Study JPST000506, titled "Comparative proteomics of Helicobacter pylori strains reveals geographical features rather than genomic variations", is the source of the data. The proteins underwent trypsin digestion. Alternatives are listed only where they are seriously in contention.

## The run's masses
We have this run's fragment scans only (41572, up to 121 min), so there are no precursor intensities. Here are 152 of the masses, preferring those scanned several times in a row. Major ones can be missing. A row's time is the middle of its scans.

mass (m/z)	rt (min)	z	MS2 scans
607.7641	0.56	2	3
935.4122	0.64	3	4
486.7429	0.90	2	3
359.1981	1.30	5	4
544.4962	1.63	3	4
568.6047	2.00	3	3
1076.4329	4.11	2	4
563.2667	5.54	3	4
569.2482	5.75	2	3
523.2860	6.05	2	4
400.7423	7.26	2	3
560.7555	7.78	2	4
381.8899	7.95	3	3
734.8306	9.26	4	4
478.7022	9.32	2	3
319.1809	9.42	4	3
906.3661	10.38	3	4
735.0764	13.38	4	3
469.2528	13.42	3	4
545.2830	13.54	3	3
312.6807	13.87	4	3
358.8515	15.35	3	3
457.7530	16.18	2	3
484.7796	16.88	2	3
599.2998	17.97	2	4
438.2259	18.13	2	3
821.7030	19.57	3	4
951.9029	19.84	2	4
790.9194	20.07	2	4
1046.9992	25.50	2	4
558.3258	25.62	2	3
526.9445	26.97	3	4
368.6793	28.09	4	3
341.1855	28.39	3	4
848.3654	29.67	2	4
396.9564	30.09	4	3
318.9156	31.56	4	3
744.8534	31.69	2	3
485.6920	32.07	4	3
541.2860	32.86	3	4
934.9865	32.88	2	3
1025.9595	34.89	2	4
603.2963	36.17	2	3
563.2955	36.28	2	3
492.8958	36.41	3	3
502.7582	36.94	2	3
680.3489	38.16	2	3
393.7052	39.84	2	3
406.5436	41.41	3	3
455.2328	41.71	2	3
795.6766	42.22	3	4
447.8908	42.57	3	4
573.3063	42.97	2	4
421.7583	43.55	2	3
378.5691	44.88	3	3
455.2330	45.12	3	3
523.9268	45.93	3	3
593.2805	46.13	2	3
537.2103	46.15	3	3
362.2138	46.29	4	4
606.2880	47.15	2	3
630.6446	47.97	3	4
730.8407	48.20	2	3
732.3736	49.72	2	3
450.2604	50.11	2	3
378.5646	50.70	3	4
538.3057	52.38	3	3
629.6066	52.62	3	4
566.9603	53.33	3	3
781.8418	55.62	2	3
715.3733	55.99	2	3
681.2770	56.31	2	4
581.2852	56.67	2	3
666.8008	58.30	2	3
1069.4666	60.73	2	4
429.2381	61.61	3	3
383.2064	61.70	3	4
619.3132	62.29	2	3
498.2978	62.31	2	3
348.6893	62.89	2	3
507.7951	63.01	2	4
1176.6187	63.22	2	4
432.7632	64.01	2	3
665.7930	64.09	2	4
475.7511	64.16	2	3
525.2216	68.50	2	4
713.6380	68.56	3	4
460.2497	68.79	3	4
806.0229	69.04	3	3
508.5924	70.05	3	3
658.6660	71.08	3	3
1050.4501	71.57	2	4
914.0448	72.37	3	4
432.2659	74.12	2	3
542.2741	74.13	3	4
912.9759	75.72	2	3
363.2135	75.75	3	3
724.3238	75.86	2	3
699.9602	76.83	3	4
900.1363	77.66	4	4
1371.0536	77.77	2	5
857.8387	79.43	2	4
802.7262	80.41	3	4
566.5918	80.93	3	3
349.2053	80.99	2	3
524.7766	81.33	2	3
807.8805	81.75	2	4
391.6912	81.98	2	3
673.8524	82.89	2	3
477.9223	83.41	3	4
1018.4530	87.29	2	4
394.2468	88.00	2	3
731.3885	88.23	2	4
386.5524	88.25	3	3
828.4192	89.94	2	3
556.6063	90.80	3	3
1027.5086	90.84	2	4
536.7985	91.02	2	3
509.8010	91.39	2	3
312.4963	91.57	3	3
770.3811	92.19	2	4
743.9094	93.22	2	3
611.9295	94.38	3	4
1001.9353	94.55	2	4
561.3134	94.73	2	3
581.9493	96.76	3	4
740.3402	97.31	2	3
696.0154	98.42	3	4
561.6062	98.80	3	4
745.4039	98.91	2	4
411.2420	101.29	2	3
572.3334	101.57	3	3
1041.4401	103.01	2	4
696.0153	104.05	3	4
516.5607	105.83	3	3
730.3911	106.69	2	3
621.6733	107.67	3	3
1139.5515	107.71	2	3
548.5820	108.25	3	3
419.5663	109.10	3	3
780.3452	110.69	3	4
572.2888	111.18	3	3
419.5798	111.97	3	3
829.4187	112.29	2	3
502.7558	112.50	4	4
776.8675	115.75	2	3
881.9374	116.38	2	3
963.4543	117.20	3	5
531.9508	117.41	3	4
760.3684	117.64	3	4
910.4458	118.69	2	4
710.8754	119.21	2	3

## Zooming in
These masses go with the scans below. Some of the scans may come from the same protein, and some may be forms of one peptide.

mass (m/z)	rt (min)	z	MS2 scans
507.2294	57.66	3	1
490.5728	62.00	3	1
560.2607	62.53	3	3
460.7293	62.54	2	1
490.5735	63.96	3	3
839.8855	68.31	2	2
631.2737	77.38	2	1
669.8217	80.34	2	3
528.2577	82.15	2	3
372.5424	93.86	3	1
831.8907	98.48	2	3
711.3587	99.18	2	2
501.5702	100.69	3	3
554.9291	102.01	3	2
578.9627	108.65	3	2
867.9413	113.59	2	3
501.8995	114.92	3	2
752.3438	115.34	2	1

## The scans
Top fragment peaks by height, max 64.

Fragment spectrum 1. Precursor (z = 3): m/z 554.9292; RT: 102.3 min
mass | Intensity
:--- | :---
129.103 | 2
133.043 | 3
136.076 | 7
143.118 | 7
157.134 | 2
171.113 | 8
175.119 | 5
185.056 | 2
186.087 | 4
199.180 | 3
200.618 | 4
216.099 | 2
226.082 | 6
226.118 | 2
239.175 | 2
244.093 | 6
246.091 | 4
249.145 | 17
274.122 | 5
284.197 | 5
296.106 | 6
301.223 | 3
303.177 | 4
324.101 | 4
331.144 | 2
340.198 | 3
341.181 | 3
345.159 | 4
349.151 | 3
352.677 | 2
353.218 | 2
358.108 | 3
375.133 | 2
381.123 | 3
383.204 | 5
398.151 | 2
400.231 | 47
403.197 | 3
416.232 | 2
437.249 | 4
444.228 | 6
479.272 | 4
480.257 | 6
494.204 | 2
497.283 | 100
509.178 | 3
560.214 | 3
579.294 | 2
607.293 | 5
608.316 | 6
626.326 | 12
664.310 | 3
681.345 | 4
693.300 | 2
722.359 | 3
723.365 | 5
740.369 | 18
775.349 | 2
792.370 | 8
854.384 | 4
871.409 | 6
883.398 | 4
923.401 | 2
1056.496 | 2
Putative IDs:
1. VALC[+57.0215]YGQMNEPPGAR | confident
Protein: ATP synthase subunit beta (atpD, P55988)
Peak identities: 133.043 C(cam) immonium, 136.076 Y immonium, 143.118 a2, 171.113 b2, 175.119 y1, 186.087 internal-GQ, 200.618 y4^2, 216.099 internal-NE-28, 226.082 internal-NE-18, 226.118 internal-PGA, 244.093 internal-NE, 246.091 internal-MN, 249.145 y5^2, 274.122 internal-LC[+57.0215], 284.197 b3, 296.106 internal-C[+57.0215]Y-28, 303.177 y3, 324.101 internal-C[+57.0215]Y, 345.159 internal-ALC[+57.0215], 349.151 internal-YGQ, 375.133 internal-MNE, 381.123 internal-C[+57.0215]YG, 383.204 y4-17, 400.231 y4, 416.232 a4, 444.228 b4, 480.257 y5-17, 494.204 internal-LC[+57.0215]YG, 497.283 y5, 509.178 internal-C[+57.0215]YGQ, 579.294 a5, 607.293 b5, 608.316 y6-18, 626.326 y6, 664.310 b6, 722.359 y7-18, 740.369 y7, 775.349 b7-17, 792.370 b7, 854.384 y8-17, 871.409 y8, 1056.496 y10

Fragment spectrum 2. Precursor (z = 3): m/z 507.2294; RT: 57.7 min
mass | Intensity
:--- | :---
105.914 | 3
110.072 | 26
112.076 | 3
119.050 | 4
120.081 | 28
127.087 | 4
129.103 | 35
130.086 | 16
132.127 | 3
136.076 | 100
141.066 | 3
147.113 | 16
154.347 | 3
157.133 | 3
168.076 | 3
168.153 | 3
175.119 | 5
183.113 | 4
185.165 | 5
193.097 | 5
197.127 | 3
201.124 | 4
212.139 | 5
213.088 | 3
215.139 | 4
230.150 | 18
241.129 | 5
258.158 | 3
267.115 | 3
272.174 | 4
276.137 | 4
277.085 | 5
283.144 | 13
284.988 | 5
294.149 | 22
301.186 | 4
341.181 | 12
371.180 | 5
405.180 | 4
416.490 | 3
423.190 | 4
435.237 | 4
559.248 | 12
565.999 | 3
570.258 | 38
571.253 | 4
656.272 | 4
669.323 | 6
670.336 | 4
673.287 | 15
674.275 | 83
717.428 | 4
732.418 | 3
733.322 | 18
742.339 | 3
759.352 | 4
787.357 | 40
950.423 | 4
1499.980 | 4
Putative IDs:
1. TREGN[+0.9840]DLYFEM[+15.9949]K | confident
Protein: ATP synthase subunit beta (atpD, P55988)
Peak identities: 120.081 F immonium, 129.103 y1-18, 130.086 y1-17, 136.076 Y immonium, 147.113 y1, 230.150 y2-64, 241.129 b2-17, 258.158 b2, 276.137 y2-18, 277.085 internal-EM[+15.9949], 294.149 y2, 405.180 y3-18, 423.190 y3, 559.248 b5, 570.258 y4, 656.272 b6-18, 669.323 y5-64, 674.275 b6, 733.322 y5, 787.357 b7, 950.423 b8

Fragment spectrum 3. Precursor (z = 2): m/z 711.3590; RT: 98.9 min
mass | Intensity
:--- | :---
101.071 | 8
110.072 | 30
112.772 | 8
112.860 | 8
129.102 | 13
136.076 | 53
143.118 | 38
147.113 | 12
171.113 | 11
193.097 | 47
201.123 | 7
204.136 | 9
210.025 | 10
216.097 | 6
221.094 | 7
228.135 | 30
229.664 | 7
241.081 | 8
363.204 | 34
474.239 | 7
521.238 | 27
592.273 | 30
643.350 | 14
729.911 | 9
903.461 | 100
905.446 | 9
Putative IDs:
1. AVGYQPTLAGEMGK | confident
Protein: ATP synthase subunit beta (atpD, P55988)
Peak identities: 101.071 Q immonium, 129.102 y1-18, 136.076 Y immonium, 143.118 a2, 147.113 y1, 171.113 b2, 193.097 internal-GY-28, 204.136 y2, 221.094 internal-GY, 228.135 b3, 521.238 y5, 592.273 y6, 903.461 y9

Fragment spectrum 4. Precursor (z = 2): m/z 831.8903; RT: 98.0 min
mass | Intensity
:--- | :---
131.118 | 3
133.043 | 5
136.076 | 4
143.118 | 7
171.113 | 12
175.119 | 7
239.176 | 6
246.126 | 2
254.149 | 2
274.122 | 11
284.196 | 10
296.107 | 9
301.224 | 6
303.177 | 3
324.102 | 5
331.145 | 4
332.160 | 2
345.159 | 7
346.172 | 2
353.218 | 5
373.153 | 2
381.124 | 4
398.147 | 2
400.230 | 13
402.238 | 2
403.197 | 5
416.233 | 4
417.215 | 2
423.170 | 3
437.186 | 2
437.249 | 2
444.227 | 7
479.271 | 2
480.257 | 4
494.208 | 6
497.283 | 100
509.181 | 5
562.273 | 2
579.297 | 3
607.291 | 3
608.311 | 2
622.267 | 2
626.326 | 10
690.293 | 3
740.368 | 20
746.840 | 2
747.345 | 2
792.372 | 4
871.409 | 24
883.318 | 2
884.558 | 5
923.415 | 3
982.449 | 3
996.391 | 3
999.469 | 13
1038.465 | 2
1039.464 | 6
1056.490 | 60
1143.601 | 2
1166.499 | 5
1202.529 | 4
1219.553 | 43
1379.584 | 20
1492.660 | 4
Same neutral mass as scan 1, at another charge, but 4 min earlier. The peaks in common include that scan's y1, y3, y4, y5, y6, y7, y8 and y10.
Putative IDs:
1. VALC[+57.0215]YGQMNEPPGAR | confident
Protein: ATP synthase subunit beta (atpD, P55988)
Peak identities: 133.043 C(cam) immonium, 136.076 Y immonium, 143.118 a2, 171.113 b2, 175.119 y1, 246.126 internal-LC[+57.0215]-28, 274.122 internal-LC[+57.0215], 284.196 b3, 296.107 internal-C[+57.0215]Y-28, 303.177 y3, 324.102 internal-C[+57.0215]Y, 345.159 internal-ALC[+57.0215], 381.124 internal-C[+57.0215]YG, 400.230 y4, 416.233 a4, 437.186 internal-LC[+57.0215]Y, 444.227 b4, 480.257 y5-17, 494.208 internal-LC[+57.0215]YG, 497.283 y5, 509.181 internal-C[+57.0215]YGQ, 579.297 a5, 607.291 b5, 608.311 y6-18, 626.326 y6, 690.293 y12^2, 740.368 y7, 746.840 y13^2, 747.345 y13^2 13C, 792.372 b7, 871.409 y8, 923.415 b8, 982.449 y9-17, 999.469 y9, 1039.464 y10-17, 1056.490 y10, 1166.499 b10, 1202.529 y11-17, 1219.553 y11, 1379.584 y12, 1492.660 y13

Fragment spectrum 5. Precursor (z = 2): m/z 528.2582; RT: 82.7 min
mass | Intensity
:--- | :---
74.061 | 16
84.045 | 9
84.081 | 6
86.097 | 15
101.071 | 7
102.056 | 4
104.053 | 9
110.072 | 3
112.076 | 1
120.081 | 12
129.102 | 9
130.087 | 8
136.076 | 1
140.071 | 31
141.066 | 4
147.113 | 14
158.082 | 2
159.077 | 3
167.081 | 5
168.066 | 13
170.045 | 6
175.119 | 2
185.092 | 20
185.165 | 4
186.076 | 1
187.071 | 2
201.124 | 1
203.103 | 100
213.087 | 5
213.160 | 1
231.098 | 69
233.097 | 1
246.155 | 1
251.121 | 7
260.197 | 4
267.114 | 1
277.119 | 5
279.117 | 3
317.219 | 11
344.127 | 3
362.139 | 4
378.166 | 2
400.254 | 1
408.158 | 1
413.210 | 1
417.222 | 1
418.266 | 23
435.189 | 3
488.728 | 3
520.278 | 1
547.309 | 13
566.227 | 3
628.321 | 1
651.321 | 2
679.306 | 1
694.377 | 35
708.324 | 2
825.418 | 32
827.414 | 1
Putative IDs:
1. TEMFETGIK | confident
Protein: ATP synthase subunit beta (atpD, P55988)
Peak identities: 74.061 a1, 84.045 E-18 immonium, 84.081 K-17 immonium, 86.097 L/I immonium, 102.056 E immonium, 104.053 M immonium, 120.081 F immonium, 129.102 y1-18, 130.087 y1-17, 141.066 internal-TG-18, 147.113 y1, 159.077 internal-TG, 201.124 y4-17^2, 203.103 a2, 213.087 b2-18, 231.098 b2, 251.121 internal-MF-28, 260.197 y2, 277.119 internal-FE, 279.117 internal-MF, 317.219 y3, 344.127 b3-18, 362.139 b3, 378.166 internal-FET, 400.254 y4-18, 408.158 internal-EMF, 413.210 y7^2, 418.266 y4, 435.189 internal-FETG, 547.309 y5, 694.377 y6, 825.418 y7

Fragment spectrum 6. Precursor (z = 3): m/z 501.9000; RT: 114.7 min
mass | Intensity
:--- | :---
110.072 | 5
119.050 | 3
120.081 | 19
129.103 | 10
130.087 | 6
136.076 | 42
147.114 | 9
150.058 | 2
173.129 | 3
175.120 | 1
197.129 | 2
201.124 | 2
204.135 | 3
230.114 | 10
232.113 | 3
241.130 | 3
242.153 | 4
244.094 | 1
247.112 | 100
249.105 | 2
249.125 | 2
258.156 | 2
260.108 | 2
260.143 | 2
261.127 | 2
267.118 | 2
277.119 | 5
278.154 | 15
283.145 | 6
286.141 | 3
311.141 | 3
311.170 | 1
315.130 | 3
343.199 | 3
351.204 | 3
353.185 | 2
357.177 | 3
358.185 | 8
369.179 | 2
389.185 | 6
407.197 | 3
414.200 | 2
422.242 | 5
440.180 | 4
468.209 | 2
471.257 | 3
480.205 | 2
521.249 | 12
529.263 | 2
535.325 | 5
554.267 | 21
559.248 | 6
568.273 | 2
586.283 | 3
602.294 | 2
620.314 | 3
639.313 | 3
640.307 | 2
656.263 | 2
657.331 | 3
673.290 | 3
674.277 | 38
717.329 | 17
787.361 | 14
Relative to scan 2, the neutral mass is about 15.99 Da lighter. Shared peaks include scan 2's b2, b5, b6, b7 and y1. Shifted by that mass: that scan's y2 to 278.154, y3 to 407.197, y4 to 554.267, y5 to 717.329.
Putative IDs:
1. TREGN[+0.9840]DLYFEMK | confident
Protein: ATP synthase subunit beta (atpD, P55988)
Peak identities: 120.081 F immonium, 129.103 y1-18, 130.087 y1-17, 136.076 Y immonium, 147.114 y1, 241.130 b2-17, 249.125 internal-FE-28, 258.156 b2, 260.143 y2-18, 261.127 y2-17, 277.119 internal-FE, 278.154 y2, 283.145 internal-YF-28, 311.141 internal-YF, 389.185 y3-18, 407.197 y3, 440.180 internal-YFE, 554.267 y4, 559.248 b5, 656.263 b6-18, 674.277 b6, 717.329 y5, 787.361 b7

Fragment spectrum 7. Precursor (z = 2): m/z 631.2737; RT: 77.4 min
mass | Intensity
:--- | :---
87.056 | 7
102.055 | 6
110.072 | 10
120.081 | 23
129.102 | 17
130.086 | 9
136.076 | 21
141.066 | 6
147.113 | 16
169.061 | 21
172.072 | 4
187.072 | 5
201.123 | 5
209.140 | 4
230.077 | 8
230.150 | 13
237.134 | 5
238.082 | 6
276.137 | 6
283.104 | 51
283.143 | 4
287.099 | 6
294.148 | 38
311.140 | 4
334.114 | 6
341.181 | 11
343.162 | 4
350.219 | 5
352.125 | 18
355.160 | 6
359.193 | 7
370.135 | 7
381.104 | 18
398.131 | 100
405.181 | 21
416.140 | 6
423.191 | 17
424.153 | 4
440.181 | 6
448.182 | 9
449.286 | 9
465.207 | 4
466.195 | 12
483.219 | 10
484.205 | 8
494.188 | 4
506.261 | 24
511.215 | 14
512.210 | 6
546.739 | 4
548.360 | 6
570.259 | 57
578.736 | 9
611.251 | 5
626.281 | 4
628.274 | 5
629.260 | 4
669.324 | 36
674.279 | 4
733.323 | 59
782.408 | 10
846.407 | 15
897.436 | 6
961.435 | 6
Compared with scan 2, this peptide measures about 258.13 Da lighter. Recurring here: scan 2's y1, y2, y3, y4 and y5. Moved by the same mass: that scan's b6 to 416.140 (b4 here).
Putative IDs:
1. EGNDLYFEM[+15.9949]K | confident
Protein: ATP synthase subunit beta (atpD, P55988)
Peak identities: 87.056 N immonium, 102.055 a1, 120.081 F immonium, 129.102 y1-18, 130.086 y1-17, 136.076 Y immonium, 147.113 y1, 169.061 b2-18, 172.072 internal-GN, 187.072 b2, 230.077 internal-ND, 230.150 y2-64, 276.137 y2-18, 283.104 b3-18, 283.143 internal-YF-28, 287.099 internal-GND, 294.148 y2, 311.140 internal-YF, 343.162 internal-NDL, 359.193 y3-64, 398.131 b4-18, 405.181 y3-18, 416.140 b4, 423.191 y3, 424.153 internal-FEM[+15.9949], 440.181 internal-YFE, 506.261 y4-64, 511.215 b5-18, 570.259 y4, 669.324 y5-64, 674.279 b6-18, 733.323 y5, 782.408 y6-64, 846.407 y6, 897.436 y7-64, 961.435 y7

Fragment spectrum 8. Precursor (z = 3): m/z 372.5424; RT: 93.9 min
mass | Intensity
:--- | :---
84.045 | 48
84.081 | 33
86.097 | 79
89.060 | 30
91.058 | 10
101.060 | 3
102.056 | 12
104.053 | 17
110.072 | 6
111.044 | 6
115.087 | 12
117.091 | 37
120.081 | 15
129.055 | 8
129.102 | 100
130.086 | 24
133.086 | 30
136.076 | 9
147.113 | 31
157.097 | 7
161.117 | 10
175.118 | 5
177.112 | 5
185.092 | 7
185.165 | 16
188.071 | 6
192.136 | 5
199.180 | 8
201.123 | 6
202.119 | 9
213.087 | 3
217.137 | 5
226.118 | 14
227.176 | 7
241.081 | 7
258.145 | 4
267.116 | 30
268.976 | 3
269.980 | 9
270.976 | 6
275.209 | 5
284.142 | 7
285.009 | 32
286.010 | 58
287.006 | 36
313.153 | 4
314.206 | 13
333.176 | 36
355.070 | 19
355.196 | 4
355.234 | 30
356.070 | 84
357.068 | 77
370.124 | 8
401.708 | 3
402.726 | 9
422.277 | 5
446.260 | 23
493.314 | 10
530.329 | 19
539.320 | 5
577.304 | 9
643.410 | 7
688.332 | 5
Putative IDs:
1. ILSPQMIGEK | confident
Protein: ATP synthase subunit beta (atpD, P55988)
Peak identities: 84.045 E-18 immonium, 84.081 K-17 immonium, 86.097 L/I immonium, 102.056 E immonium, 104.053 M immonium, 129.102 y1-18, 130.086 y1-17, 147.113 y1, 199.180 a2, 227.176 b2, 258.145 y2-18, 313.153 internal-SPQ, 314.206 b3, 333.176 y3, 401.708 y7^2, 446.260 y4, 539.320 b5, 577.304 y5, 688.332 y6-17

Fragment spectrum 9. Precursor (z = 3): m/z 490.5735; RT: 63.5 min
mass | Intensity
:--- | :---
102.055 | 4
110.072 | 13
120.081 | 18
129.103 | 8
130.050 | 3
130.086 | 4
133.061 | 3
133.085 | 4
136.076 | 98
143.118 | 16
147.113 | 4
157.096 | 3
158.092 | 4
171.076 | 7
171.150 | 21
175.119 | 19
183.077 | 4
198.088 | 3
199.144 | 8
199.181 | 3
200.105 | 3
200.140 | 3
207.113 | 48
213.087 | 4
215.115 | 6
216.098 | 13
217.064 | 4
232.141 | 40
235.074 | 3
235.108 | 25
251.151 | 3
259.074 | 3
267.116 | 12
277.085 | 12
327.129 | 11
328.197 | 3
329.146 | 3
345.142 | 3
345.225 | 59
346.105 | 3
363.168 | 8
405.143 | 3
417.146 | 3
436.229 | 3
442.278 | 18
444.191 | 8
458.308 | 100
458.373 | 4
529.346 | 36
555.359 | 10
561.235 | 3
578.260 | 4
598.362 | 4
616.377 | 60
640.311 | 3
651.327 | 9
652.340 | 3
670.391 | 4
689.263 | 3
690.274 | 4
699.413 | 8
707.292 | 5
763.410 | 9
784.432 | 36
Putative IDs:
1. YAQSGAEM[+15.9949]SALLGR | confident
Protein: ATP synthase subunit beta (atpD, P55988)
Peak identities: 102.055 E immonium, 136.076 Y immonium, 158.092 y1-17, 175.119 y1, 198.088 internal-QS-18, 200.105 internal-AQ, 207.113 a2, 215.115 y2-17, 216.098 internal-QS, 217.064 internal-M[+15.9949]S-18, 232.141 y2, 235.074 internal-M[+15.9949]S, 235.108 b2, 259.074 internal-EM[+15.9949]-18, 277.085 internal-EM[+15.9949], 328.197 y3-17, 345.142 internal-SGAE, 345.225 y3, 363.168 b3, 405.143 internal-GAEM[+15.9949], 458.308 y4, 529.346 y5, 561.235 b6-17, 578.260 b6, 598.362 y6-18, 616.377 y6, 690.274 b7-17, 699.413 y7-64, 763.410 y7

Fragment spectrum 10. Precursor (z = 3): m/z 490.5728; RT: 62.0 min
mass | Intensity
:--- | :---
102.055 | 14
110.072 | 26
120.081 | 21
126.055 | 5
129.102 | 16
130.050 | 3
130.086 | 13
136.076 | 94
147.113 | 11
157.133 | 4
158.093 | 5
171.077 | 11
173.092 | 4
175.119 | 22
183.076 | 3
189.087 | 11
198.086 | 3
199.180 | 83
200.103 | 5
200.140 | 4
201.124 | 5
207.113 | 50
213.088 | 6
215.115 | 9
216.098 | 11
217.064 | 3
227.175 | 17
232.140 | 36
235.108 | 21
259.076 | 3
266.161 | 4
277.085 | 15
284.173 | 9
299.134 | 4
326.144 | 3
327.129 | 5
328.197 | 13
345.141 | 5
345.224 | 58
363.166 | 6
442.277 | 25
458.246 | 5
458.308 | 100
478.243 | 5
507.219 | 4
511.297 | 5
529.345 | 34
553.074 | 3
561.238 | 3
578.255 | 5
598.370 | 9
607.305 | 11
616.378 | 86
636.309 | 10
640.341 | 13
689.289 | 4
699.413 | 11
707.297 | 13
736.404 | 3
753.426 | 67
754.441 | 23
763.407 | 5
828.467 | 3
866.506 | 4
Same precursor as scan 9. Shared peaks include scan 9's b6, y1, y2, y3, y4, y5, y6 and y7.
Putative IDs:
1. YAQSGAEM[+15.9949]SALLGR | confident
Protein: ATP synthase subunit beta (atpD, P55988)
Peak identities: 102.055 E immonium, 136.076 Y immonium, 158.093 y1-17, 175.119 y1, 198.086 internal-QS-18, 199.180 internal-LL-28, 200.103 internal-AQ, 207.113 a2, 215.115 y2-17, 216.098 internal-QS, 227.175 internal-LL, 232.140 y2, 235.108 b2, 259.076 internal-EM[+15.9949]-18, 277.085 internal-EM[+15.9949], 328.197 y3-17, 345.141 internal-SGAE, 345.224 y3, 363.166 b3, 458.308 y4, 507.219 b5, 529.345 y5, 578.255 b6, 598.370 y6-18, 616.378 y6, 689.289 b7-18, 699.413 y7-64, 707.297 b7, 763.407 y7

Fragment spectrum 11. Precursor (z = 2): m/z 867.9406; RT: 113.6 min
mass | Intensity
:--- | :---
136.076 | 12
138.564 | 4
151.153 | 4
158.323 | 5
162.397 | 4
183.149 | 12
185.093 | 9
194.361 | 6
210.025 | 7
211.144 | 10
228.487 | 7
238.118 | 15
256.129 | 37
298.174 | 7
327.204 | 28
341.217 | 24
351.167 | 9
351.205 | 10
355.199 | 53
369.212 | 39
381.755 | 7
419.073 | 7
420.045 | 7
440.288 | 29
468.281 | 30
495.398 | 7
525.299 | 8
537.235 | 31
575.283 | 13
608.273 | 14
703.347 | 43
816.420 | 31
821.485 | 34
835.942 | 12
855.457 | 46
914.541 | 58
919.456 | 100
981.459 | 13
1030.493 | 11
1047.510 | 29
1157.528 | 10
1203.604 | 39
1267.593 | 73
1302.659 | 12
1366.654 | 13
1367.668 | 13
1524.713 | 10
Putative IDs:
1. IPSAVGYQPTLAGEM[+15.9949]GK | confident
Protein: ATP synthase subunit beta (atpD, P55988)
Peak identities: 136.076 Y immonium, 183.149 a2, 185.093 internal-PS, 211.144 b2, 238.118 internal-PSA-18, 256.129 internal-PSA, 298.174 b3, 341.217 a4, 351.167 y3, 351.205 b4-18, 355.199 internal-PSAV, 369.212 b4, 440.288 a5, 468.281 b5, 525.299 b6, 537.235 y5, 575.283 internal-PSAVGY, 608.273 y6, 703.347 y7-18, 816.420 b8, 835.942 precursor-64^2, 855.457 y9-64, 919.456 y9, 1030.493 y10-17, 1047.510 y10, 1267.593 y12, 1302.659 y13-64, 1366.654 y13, 1367.668 b14-17, 1524.713 y15

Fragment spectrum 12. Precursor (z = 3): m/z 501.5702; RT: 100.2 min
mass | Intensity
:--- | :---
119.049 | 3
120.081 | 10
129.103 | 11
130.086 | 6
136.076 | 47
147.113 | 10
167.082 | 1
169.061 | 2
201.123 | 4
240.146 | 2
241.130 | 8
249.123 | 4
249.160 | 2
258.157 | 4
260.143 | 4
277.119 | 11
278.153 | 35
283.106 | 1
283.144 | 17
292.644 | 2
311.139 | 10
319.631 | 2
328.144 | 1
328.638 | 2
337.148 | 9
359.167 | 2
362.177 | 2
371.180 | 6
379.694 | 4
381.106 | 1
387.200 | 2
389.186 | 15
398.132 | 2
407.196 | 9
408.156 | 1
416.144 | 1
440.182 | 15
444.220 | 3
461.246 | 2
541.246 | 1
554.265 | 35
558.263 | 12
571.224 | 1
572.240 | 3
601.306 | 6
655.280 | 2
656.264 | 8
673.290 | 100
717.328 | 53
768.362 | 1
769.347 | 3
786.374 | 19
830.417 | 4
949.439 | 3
Compared with scan 6, the neutral mass is about 0.99 Da lighter. Recurring here: that scan's b2, y1, y2, y3, y4 and y5. Moved by the same mass: scan 6's b5 to 558.263, b6 to 673.290, b7 to 786.374.
Putative IDs:
1. TREGNDLYFEMK | confident
Protein: ATP synthase subunit beta (atpD, P55988)
Peak identities: 120.081 F immonium, 129.103 y1-18, 130.086 y1-17, 136.076 Y immonium, 147.113 y1, 240.146 b2-18, 241.130 b2-17, 249.123 internal-FE-28, 258.157 b2, 260.143 y2-18, 277.119 internal-FE, 278.153 y2, 283.144 internal-YF-28, 311.139 internal-YF, 328.144 b6-18^2, 328.638 b6-17^2, 337.148 b6^2, 359.167 y5^2, 387.200 b3, 389.186 y3-18, 407.196 y3, 408.156 internal-FEM, 416.144 internal-EGND, 440.182 internal-YFE, 444.220 b4, 554.265 y4, 558.263 b5, 571.224 internal-YFEM, 655.280 b6-18, 656.264 b6-17, 673.290 b6, 717.328 y5, 768.362 b7-18, 769.347 b7-17, 786.374 b7, 830.417 y6, 949.439 b8

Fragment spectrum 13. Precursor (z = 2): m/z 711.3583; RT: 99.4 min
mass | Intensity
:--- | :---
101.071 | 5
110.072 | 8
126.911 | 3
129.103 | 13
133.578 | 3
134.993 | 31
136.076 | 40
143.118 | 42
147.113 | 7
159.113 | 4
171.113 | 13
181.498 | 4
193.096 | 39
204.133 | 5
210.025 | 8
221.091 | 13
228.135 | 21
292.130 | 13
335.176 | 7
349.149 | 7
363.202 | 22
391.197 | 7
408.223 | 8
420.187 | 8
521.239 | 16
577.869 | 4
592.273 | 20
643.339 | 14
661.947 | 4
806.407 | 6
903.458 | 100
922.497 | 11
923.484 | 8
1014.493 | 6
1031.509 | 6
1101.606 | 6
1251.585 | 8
The same precursor as scan 3. Shared peaks include scan 3's b2, b3, y1, y2, y5, y6 and y9.
Putative IDs:
1. AVGYQPTLAGEMGK | confident
Protein: ATP synthase subunit beta (atpD, P55988)
Peak identities: 101.071 Q immonium, 129.103 y1-18, 136.076 Y immonium, 143.118 a2, 147.113 y1, 171.113 b2, 193.096 internal-GY-28, 204.133 y2, 221.091 internal-GY, 228.135 b3, 292.130 internal-YQ, 335.176 y3, 349.149 internal-GYQ, 363.202 a4, 391.197 b4, 521.239 y5, 592.273 y6, 806.407 y8, 903.458 y9, 1014.493 y10-17, 1031.509 y10, 1251.585 y12

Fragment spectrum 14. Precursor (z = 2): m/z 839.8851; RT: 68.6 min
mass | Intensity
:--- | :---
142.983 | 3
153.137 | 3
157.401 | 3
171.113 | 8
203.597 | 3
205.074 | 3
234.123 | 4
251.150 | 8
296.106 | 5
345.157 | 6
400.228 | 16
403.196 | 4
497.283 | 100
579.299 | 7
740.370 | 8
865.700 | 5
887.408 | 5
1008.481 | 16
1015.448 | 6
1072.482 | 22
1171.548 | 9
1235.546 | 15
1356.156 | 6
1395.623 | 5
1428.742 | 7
Compared with scan 4, the neutral mass is about 15.99 Da heavier. Recurring here: scan 4's b2, y4, y5 and y7. Moved by the same mass: scan 4's y8 to 887.408, y10 to 1072.482, y11 to 1235.546.
Putative IDs:
1. VALC[+57.0215]YGQM[+15.9949]NEPPGAR | confident
Protein: ATP synthase subunit beta (atpD, P55988)
Peak identities: 171.113 b2, 345.157 internal-ALC[+57.0215], 400.228 y4, 497.283 y5, 740.370 y7, 887.408 y8, 1008.481 y10-64, 1072.482 y10, 1171.548 y11-64, 1235.546 y11

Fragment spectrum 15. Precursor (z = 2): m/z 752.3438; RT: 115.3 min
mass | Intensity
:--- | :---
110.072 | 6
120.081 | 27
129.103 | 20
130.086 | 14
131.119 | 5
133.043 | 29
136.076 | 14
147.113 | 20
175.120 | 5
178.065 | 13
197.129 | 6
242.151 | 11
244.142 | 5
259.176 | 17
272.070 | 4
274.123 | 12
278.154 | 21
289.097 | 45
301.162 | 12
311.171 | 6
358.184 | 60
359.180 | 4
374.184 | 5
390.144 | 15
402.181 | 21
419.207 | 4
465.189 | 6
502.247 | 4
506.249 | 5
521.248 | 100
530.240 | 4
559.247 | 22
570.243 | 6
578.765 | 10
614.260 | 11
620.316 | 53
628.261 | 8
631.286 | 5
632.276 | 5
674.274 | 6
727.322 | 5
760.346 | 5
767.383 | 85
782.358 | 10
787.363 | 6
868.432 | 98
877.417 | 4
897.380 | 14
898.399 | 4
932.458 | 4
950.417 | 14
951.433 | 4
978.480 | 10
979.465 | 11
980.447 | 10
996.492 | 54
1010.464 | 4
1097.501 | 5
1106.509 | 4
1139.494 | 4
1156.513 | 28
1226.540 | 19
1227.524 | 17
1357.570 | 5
The same neutral mass as scan 6, at another charge. Shared peaks include that scan's b5, b6, b7, y1 and y2.
Putative IDs:
1. TREGN[+0.9840]DLYFEMK | fairly confident
Protein: ATP synthase subunit beta (atpD, P55988)
Peak identities: 120.081 F immonium, 129.103 y1-18, 130.086 y1-17, 136.076 Y immonium, 147.113 y1, 278.154 y2, 559.247 b5, 674.274 b6, 787.363 b7, 950.417 b8, 1097.501 b9, 1226.540 b10, 1357.570 b11

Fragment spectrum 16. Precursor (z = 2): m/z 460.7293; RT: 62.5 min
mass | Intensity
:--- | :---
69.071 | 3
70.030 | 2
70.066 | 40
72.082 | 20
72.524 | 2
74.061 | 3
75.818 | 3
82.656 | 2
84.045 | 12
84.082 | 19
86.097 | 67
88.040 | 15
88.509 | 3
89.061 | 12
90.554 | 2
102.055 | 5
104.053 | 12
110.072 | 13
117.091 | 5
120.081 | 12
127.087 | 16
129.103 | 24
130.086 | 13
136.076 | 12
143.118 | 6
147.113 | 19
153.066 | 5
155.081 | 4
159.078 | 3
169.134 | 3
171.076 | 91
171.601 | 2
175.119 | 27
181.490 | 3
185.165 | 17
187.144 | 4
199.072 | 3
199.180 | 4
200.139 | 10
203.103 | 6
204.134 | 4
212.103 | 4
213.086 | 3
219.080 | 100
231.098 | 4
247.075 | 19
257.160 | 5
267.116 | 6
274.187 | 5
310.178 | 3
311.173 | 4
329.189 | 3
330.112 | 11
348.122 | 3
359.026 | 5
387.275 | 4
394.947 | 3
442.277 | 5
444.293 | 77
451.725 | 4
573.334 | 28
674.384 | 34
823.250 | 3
Putative IDs:
1. DMTEGLVR | confident
Protein: ATP synthase subunit beta (atpD, P55988)
Peak identities: 72.082 V immonium, 74.061 T immonium, 84.045 E-18 immonium, 86.097 L/I immonium, 88.040 a1, 102.055 E immonium, 104.053 M immonium, 175.119 y1, 203.103 internal-TE-28, 213.086 internal-TE-18, 219.080 a2, 231.098 internal-TE, 247.075 b2, 257.160 y2-17, 274.187 y2, 330.112 b3-18, 348.122 b3, 387.275 y3, 444.293 y4, 451.725 precursor-18^2, 573.334 y5, 674.384 y6

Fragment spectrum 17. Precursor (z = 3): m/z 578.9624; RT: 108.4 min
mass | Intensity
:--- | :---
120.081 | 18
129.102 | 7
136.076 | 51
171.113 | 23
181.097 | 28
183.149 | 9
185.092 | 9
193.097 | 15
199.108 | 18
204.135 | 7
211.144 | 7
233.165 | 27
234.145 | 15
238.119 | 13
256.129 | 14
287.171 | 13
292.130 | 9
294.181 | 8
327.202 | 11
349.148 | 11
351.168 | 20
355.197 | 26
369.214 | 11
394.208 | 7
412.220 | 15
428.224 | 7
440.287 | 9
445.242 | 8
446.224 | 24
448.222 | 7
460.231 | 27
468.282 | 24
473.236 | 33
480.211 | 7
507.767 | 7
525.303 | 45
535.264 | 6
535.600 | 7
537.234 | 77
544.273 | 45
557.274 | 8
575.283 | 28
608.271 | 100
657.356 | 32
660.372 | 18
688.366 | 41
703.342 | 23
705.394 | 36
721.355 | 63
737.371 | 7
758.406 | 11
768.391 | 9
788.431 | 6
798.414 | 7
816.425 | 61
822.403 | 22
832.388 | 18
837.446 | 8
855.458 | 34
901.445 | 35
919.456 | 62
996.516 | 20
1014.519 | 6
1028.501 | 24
Same neutral mass as scan 11, in a different charge state, but 5 min earlier. The peaks in common include that scan's b4, b5, b6, b8, y3, y5, y6 and y9.
Putative IDs:
1. IPSAVGYQPTLAGEM[+15.9949]GK | confident
Protein: ATP synthase subunit beta (atpD, P55988)
Peak identities: 129.102 y1-18, 136.076 Y immonium, 171.113 internal-AV, 181.097 internal-PT-18, 183.149 a2, 185.092 internal-PS, 199.108 internal-PT, 204.135 y2, 211.144 b2, 238.119 internal-PSA-18, 256.129 internal-PSA, 287.171 y3-64, 292.130 internal-YQ, 349.148 internal-GYQ, 351.168 y3, 355.197 internal-PSAV, 369.214 b4, 412.220 internal-PSAVG, 440.287 a5, 448.222 internal-VGYQ, 460.231 y9^2, 468.282 b5, 473.236 y5-64, 480.211 y4, 525.303 b6, 537.234 y5, 544.273 y6-64, 575.283 internal-PSAVGY, 608.271 y6, 657.356 y7-64, 660.372 a7, 688.366 b7, 703.342 y7-18, 721.355 y7, 758.406 y8-64, 788.431 a8, 798.414 b8-18, 816.425 b8, 822.403 y8, 855.458 y9-64, 901.445 y9-18, 919.456 y9, 996.516 b10-18, 1014.519 b10

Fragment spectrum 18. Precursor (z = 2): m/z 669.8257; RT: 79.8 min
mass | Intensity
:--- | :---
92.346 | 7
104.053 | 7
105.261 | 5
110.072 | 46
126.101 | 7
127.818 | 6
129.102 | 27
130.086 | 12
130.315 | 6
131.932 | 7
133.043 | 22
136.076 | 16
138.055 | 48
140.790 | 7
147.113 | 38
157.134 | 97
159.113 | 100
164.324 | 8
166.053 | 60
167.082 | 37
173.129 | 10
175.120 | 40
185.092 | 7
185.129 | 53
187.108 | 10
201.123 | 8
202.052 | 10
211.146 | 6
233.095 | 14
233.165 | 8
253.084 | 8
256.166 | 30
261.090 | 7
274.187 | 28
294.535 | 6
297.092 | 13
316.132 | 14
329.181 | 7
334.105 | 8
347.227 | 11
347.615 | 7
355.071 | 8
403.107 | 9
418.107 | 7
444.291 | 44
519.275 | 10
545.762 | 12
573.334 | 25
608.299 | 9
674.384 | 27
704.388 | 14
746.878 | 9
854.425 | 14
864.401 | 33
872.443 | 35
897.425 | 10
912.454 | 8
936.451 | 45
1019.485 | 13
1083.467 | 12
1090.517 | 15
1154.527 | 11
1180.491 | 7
Against scan 16, this peptide measures about 418.19 Da heavier. Shared peaks include scan 16's y1, y2, y4, y5 and y6.
Putative IDs:
1. AIAM[+15.9949]DM[+15.9949]TEGLVR | confident
Protein: ATP synthase subunit beta (atpD, P55988)
Peak identities: 104.053 M immonium, 157.134 a2, 175.120 y1, 185.129 b2, 256.166 b3, 274.187 y2, 329.181 y6-17^2, 334.105 internal-AM[+15.9949]D, 444.291 y4, 573.334 y5, 674.384 y6, 872.443 y8-64, 936.451 y8, 1019.485 y9-64, 1083.467 y9, 1090.517 y10-64, 1154.527 y10

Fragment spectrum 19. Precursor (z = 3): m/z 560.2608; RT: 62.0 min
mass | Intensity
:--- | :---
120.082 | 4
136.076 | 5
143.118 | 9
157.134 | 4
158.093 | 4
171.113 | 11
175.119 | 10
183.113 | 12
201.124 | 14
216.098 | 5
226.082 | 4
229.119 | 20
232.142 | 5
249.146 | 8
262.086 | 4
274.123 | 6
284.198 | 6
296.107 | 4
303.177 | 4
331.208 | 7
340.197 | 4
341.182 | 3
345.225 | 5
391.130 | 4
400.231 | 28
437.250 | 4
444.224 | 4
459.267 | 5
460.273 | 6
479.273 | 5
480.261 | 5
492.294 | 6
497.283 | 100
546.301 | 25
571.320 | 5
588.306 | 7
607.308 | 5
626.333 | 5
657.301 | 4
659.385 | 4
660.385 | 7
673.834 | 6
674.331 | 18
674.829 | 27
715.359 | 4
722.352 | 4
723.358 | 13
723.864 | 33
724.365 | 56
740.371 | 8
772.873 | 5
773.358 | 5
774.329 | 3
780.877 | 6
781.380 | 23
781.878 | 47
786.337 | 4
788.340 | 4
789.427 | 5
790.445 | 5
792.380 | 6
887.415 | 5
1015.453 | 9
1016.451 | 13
The same neutral mass as scan 14, at another charge, but 7 min earlier. Recurring here: that scan's b2, y4, y5 and y7.
Putative IDs:
1. VALC[+57.0215]YGQM[+15.9949]NEPPGAR | confident
Protein: ATP synthase subunit beta (atpD, P55988)
Peak identities: 136.076 Y immonium, 143.118 a2, 158.093 y1-17, 171.113 b2, 175.119 y1, 249.146 y5^2, 284.198 b3, 303.177 y3, 391.130 internal-M[+15.9949]NE, 400.231 y4, 444.224 b4, 480.261 y5-17, 497.283 y5, 626.333 y6, 740.371 y7, 792.380 b7

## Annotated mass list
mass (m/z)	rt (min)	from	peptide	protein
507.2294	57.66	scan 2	TREGN[+0.9840]DLYFEM[+15.9949]K	atpD
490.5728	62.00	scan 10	YAQSGAEM[+15.9949]SALLGR	atpD
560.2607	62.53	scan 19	VALC[+57.0215]YGQM[+15.9949]NEPPGAR	atpD
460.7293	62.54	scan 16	DMTEGLVR	atpD
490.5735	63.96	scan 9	YAQSGAEM[+15.9949]SALLGR	atpD
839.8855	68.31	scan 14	VALC[+57.0215]YGQM[+15.9949]NEPPGAR	atpD
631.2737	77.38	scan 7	EGNDLYFEM[+15.9949]K	atpD
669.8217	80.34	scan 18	AIAM[+15.9949]DM[+15.9949]TEGLVR	atpD
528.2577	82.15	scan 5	TEMFETGIK	atpD
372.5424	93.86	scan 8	ILSPQMIGEK	atpD
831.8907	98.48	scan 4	VALC[+57.0215]YGQMNEPPGAR	atpD
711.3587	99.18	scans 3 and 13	AVGYQPTLAGEMGK	atpD
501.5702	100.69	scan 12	TREGNDLYFEMK	atpD
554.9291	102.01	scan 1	VALC[+57.0215]YGQMNEPPGAR	atpD
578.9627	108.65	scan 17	IPSAVGYQPTLAGEM[+15.9949]GK	atpD
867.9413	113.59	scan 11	IPSAVGYQPTLAGEM[+15.9949]GK	atpD
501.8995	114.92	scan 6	TREGN[+0.9840]DLYFEMK	atpD
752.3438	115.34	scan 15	TREGN[+0.9840]DLYFEMK	atpD

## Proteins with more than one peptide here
- Scans 1, 2, 3, 4, 5, 6, 7, 8, 9, 10, 11, 12, 13, 14, 15, 16, 17, 18 and 19: 10 peptides of ATP synthase subunit beta (atpD, P55988). These scans cover residues 59-70, 129-137, 189-200, 208-222, 254-284 and 350-359 of its 469 residues.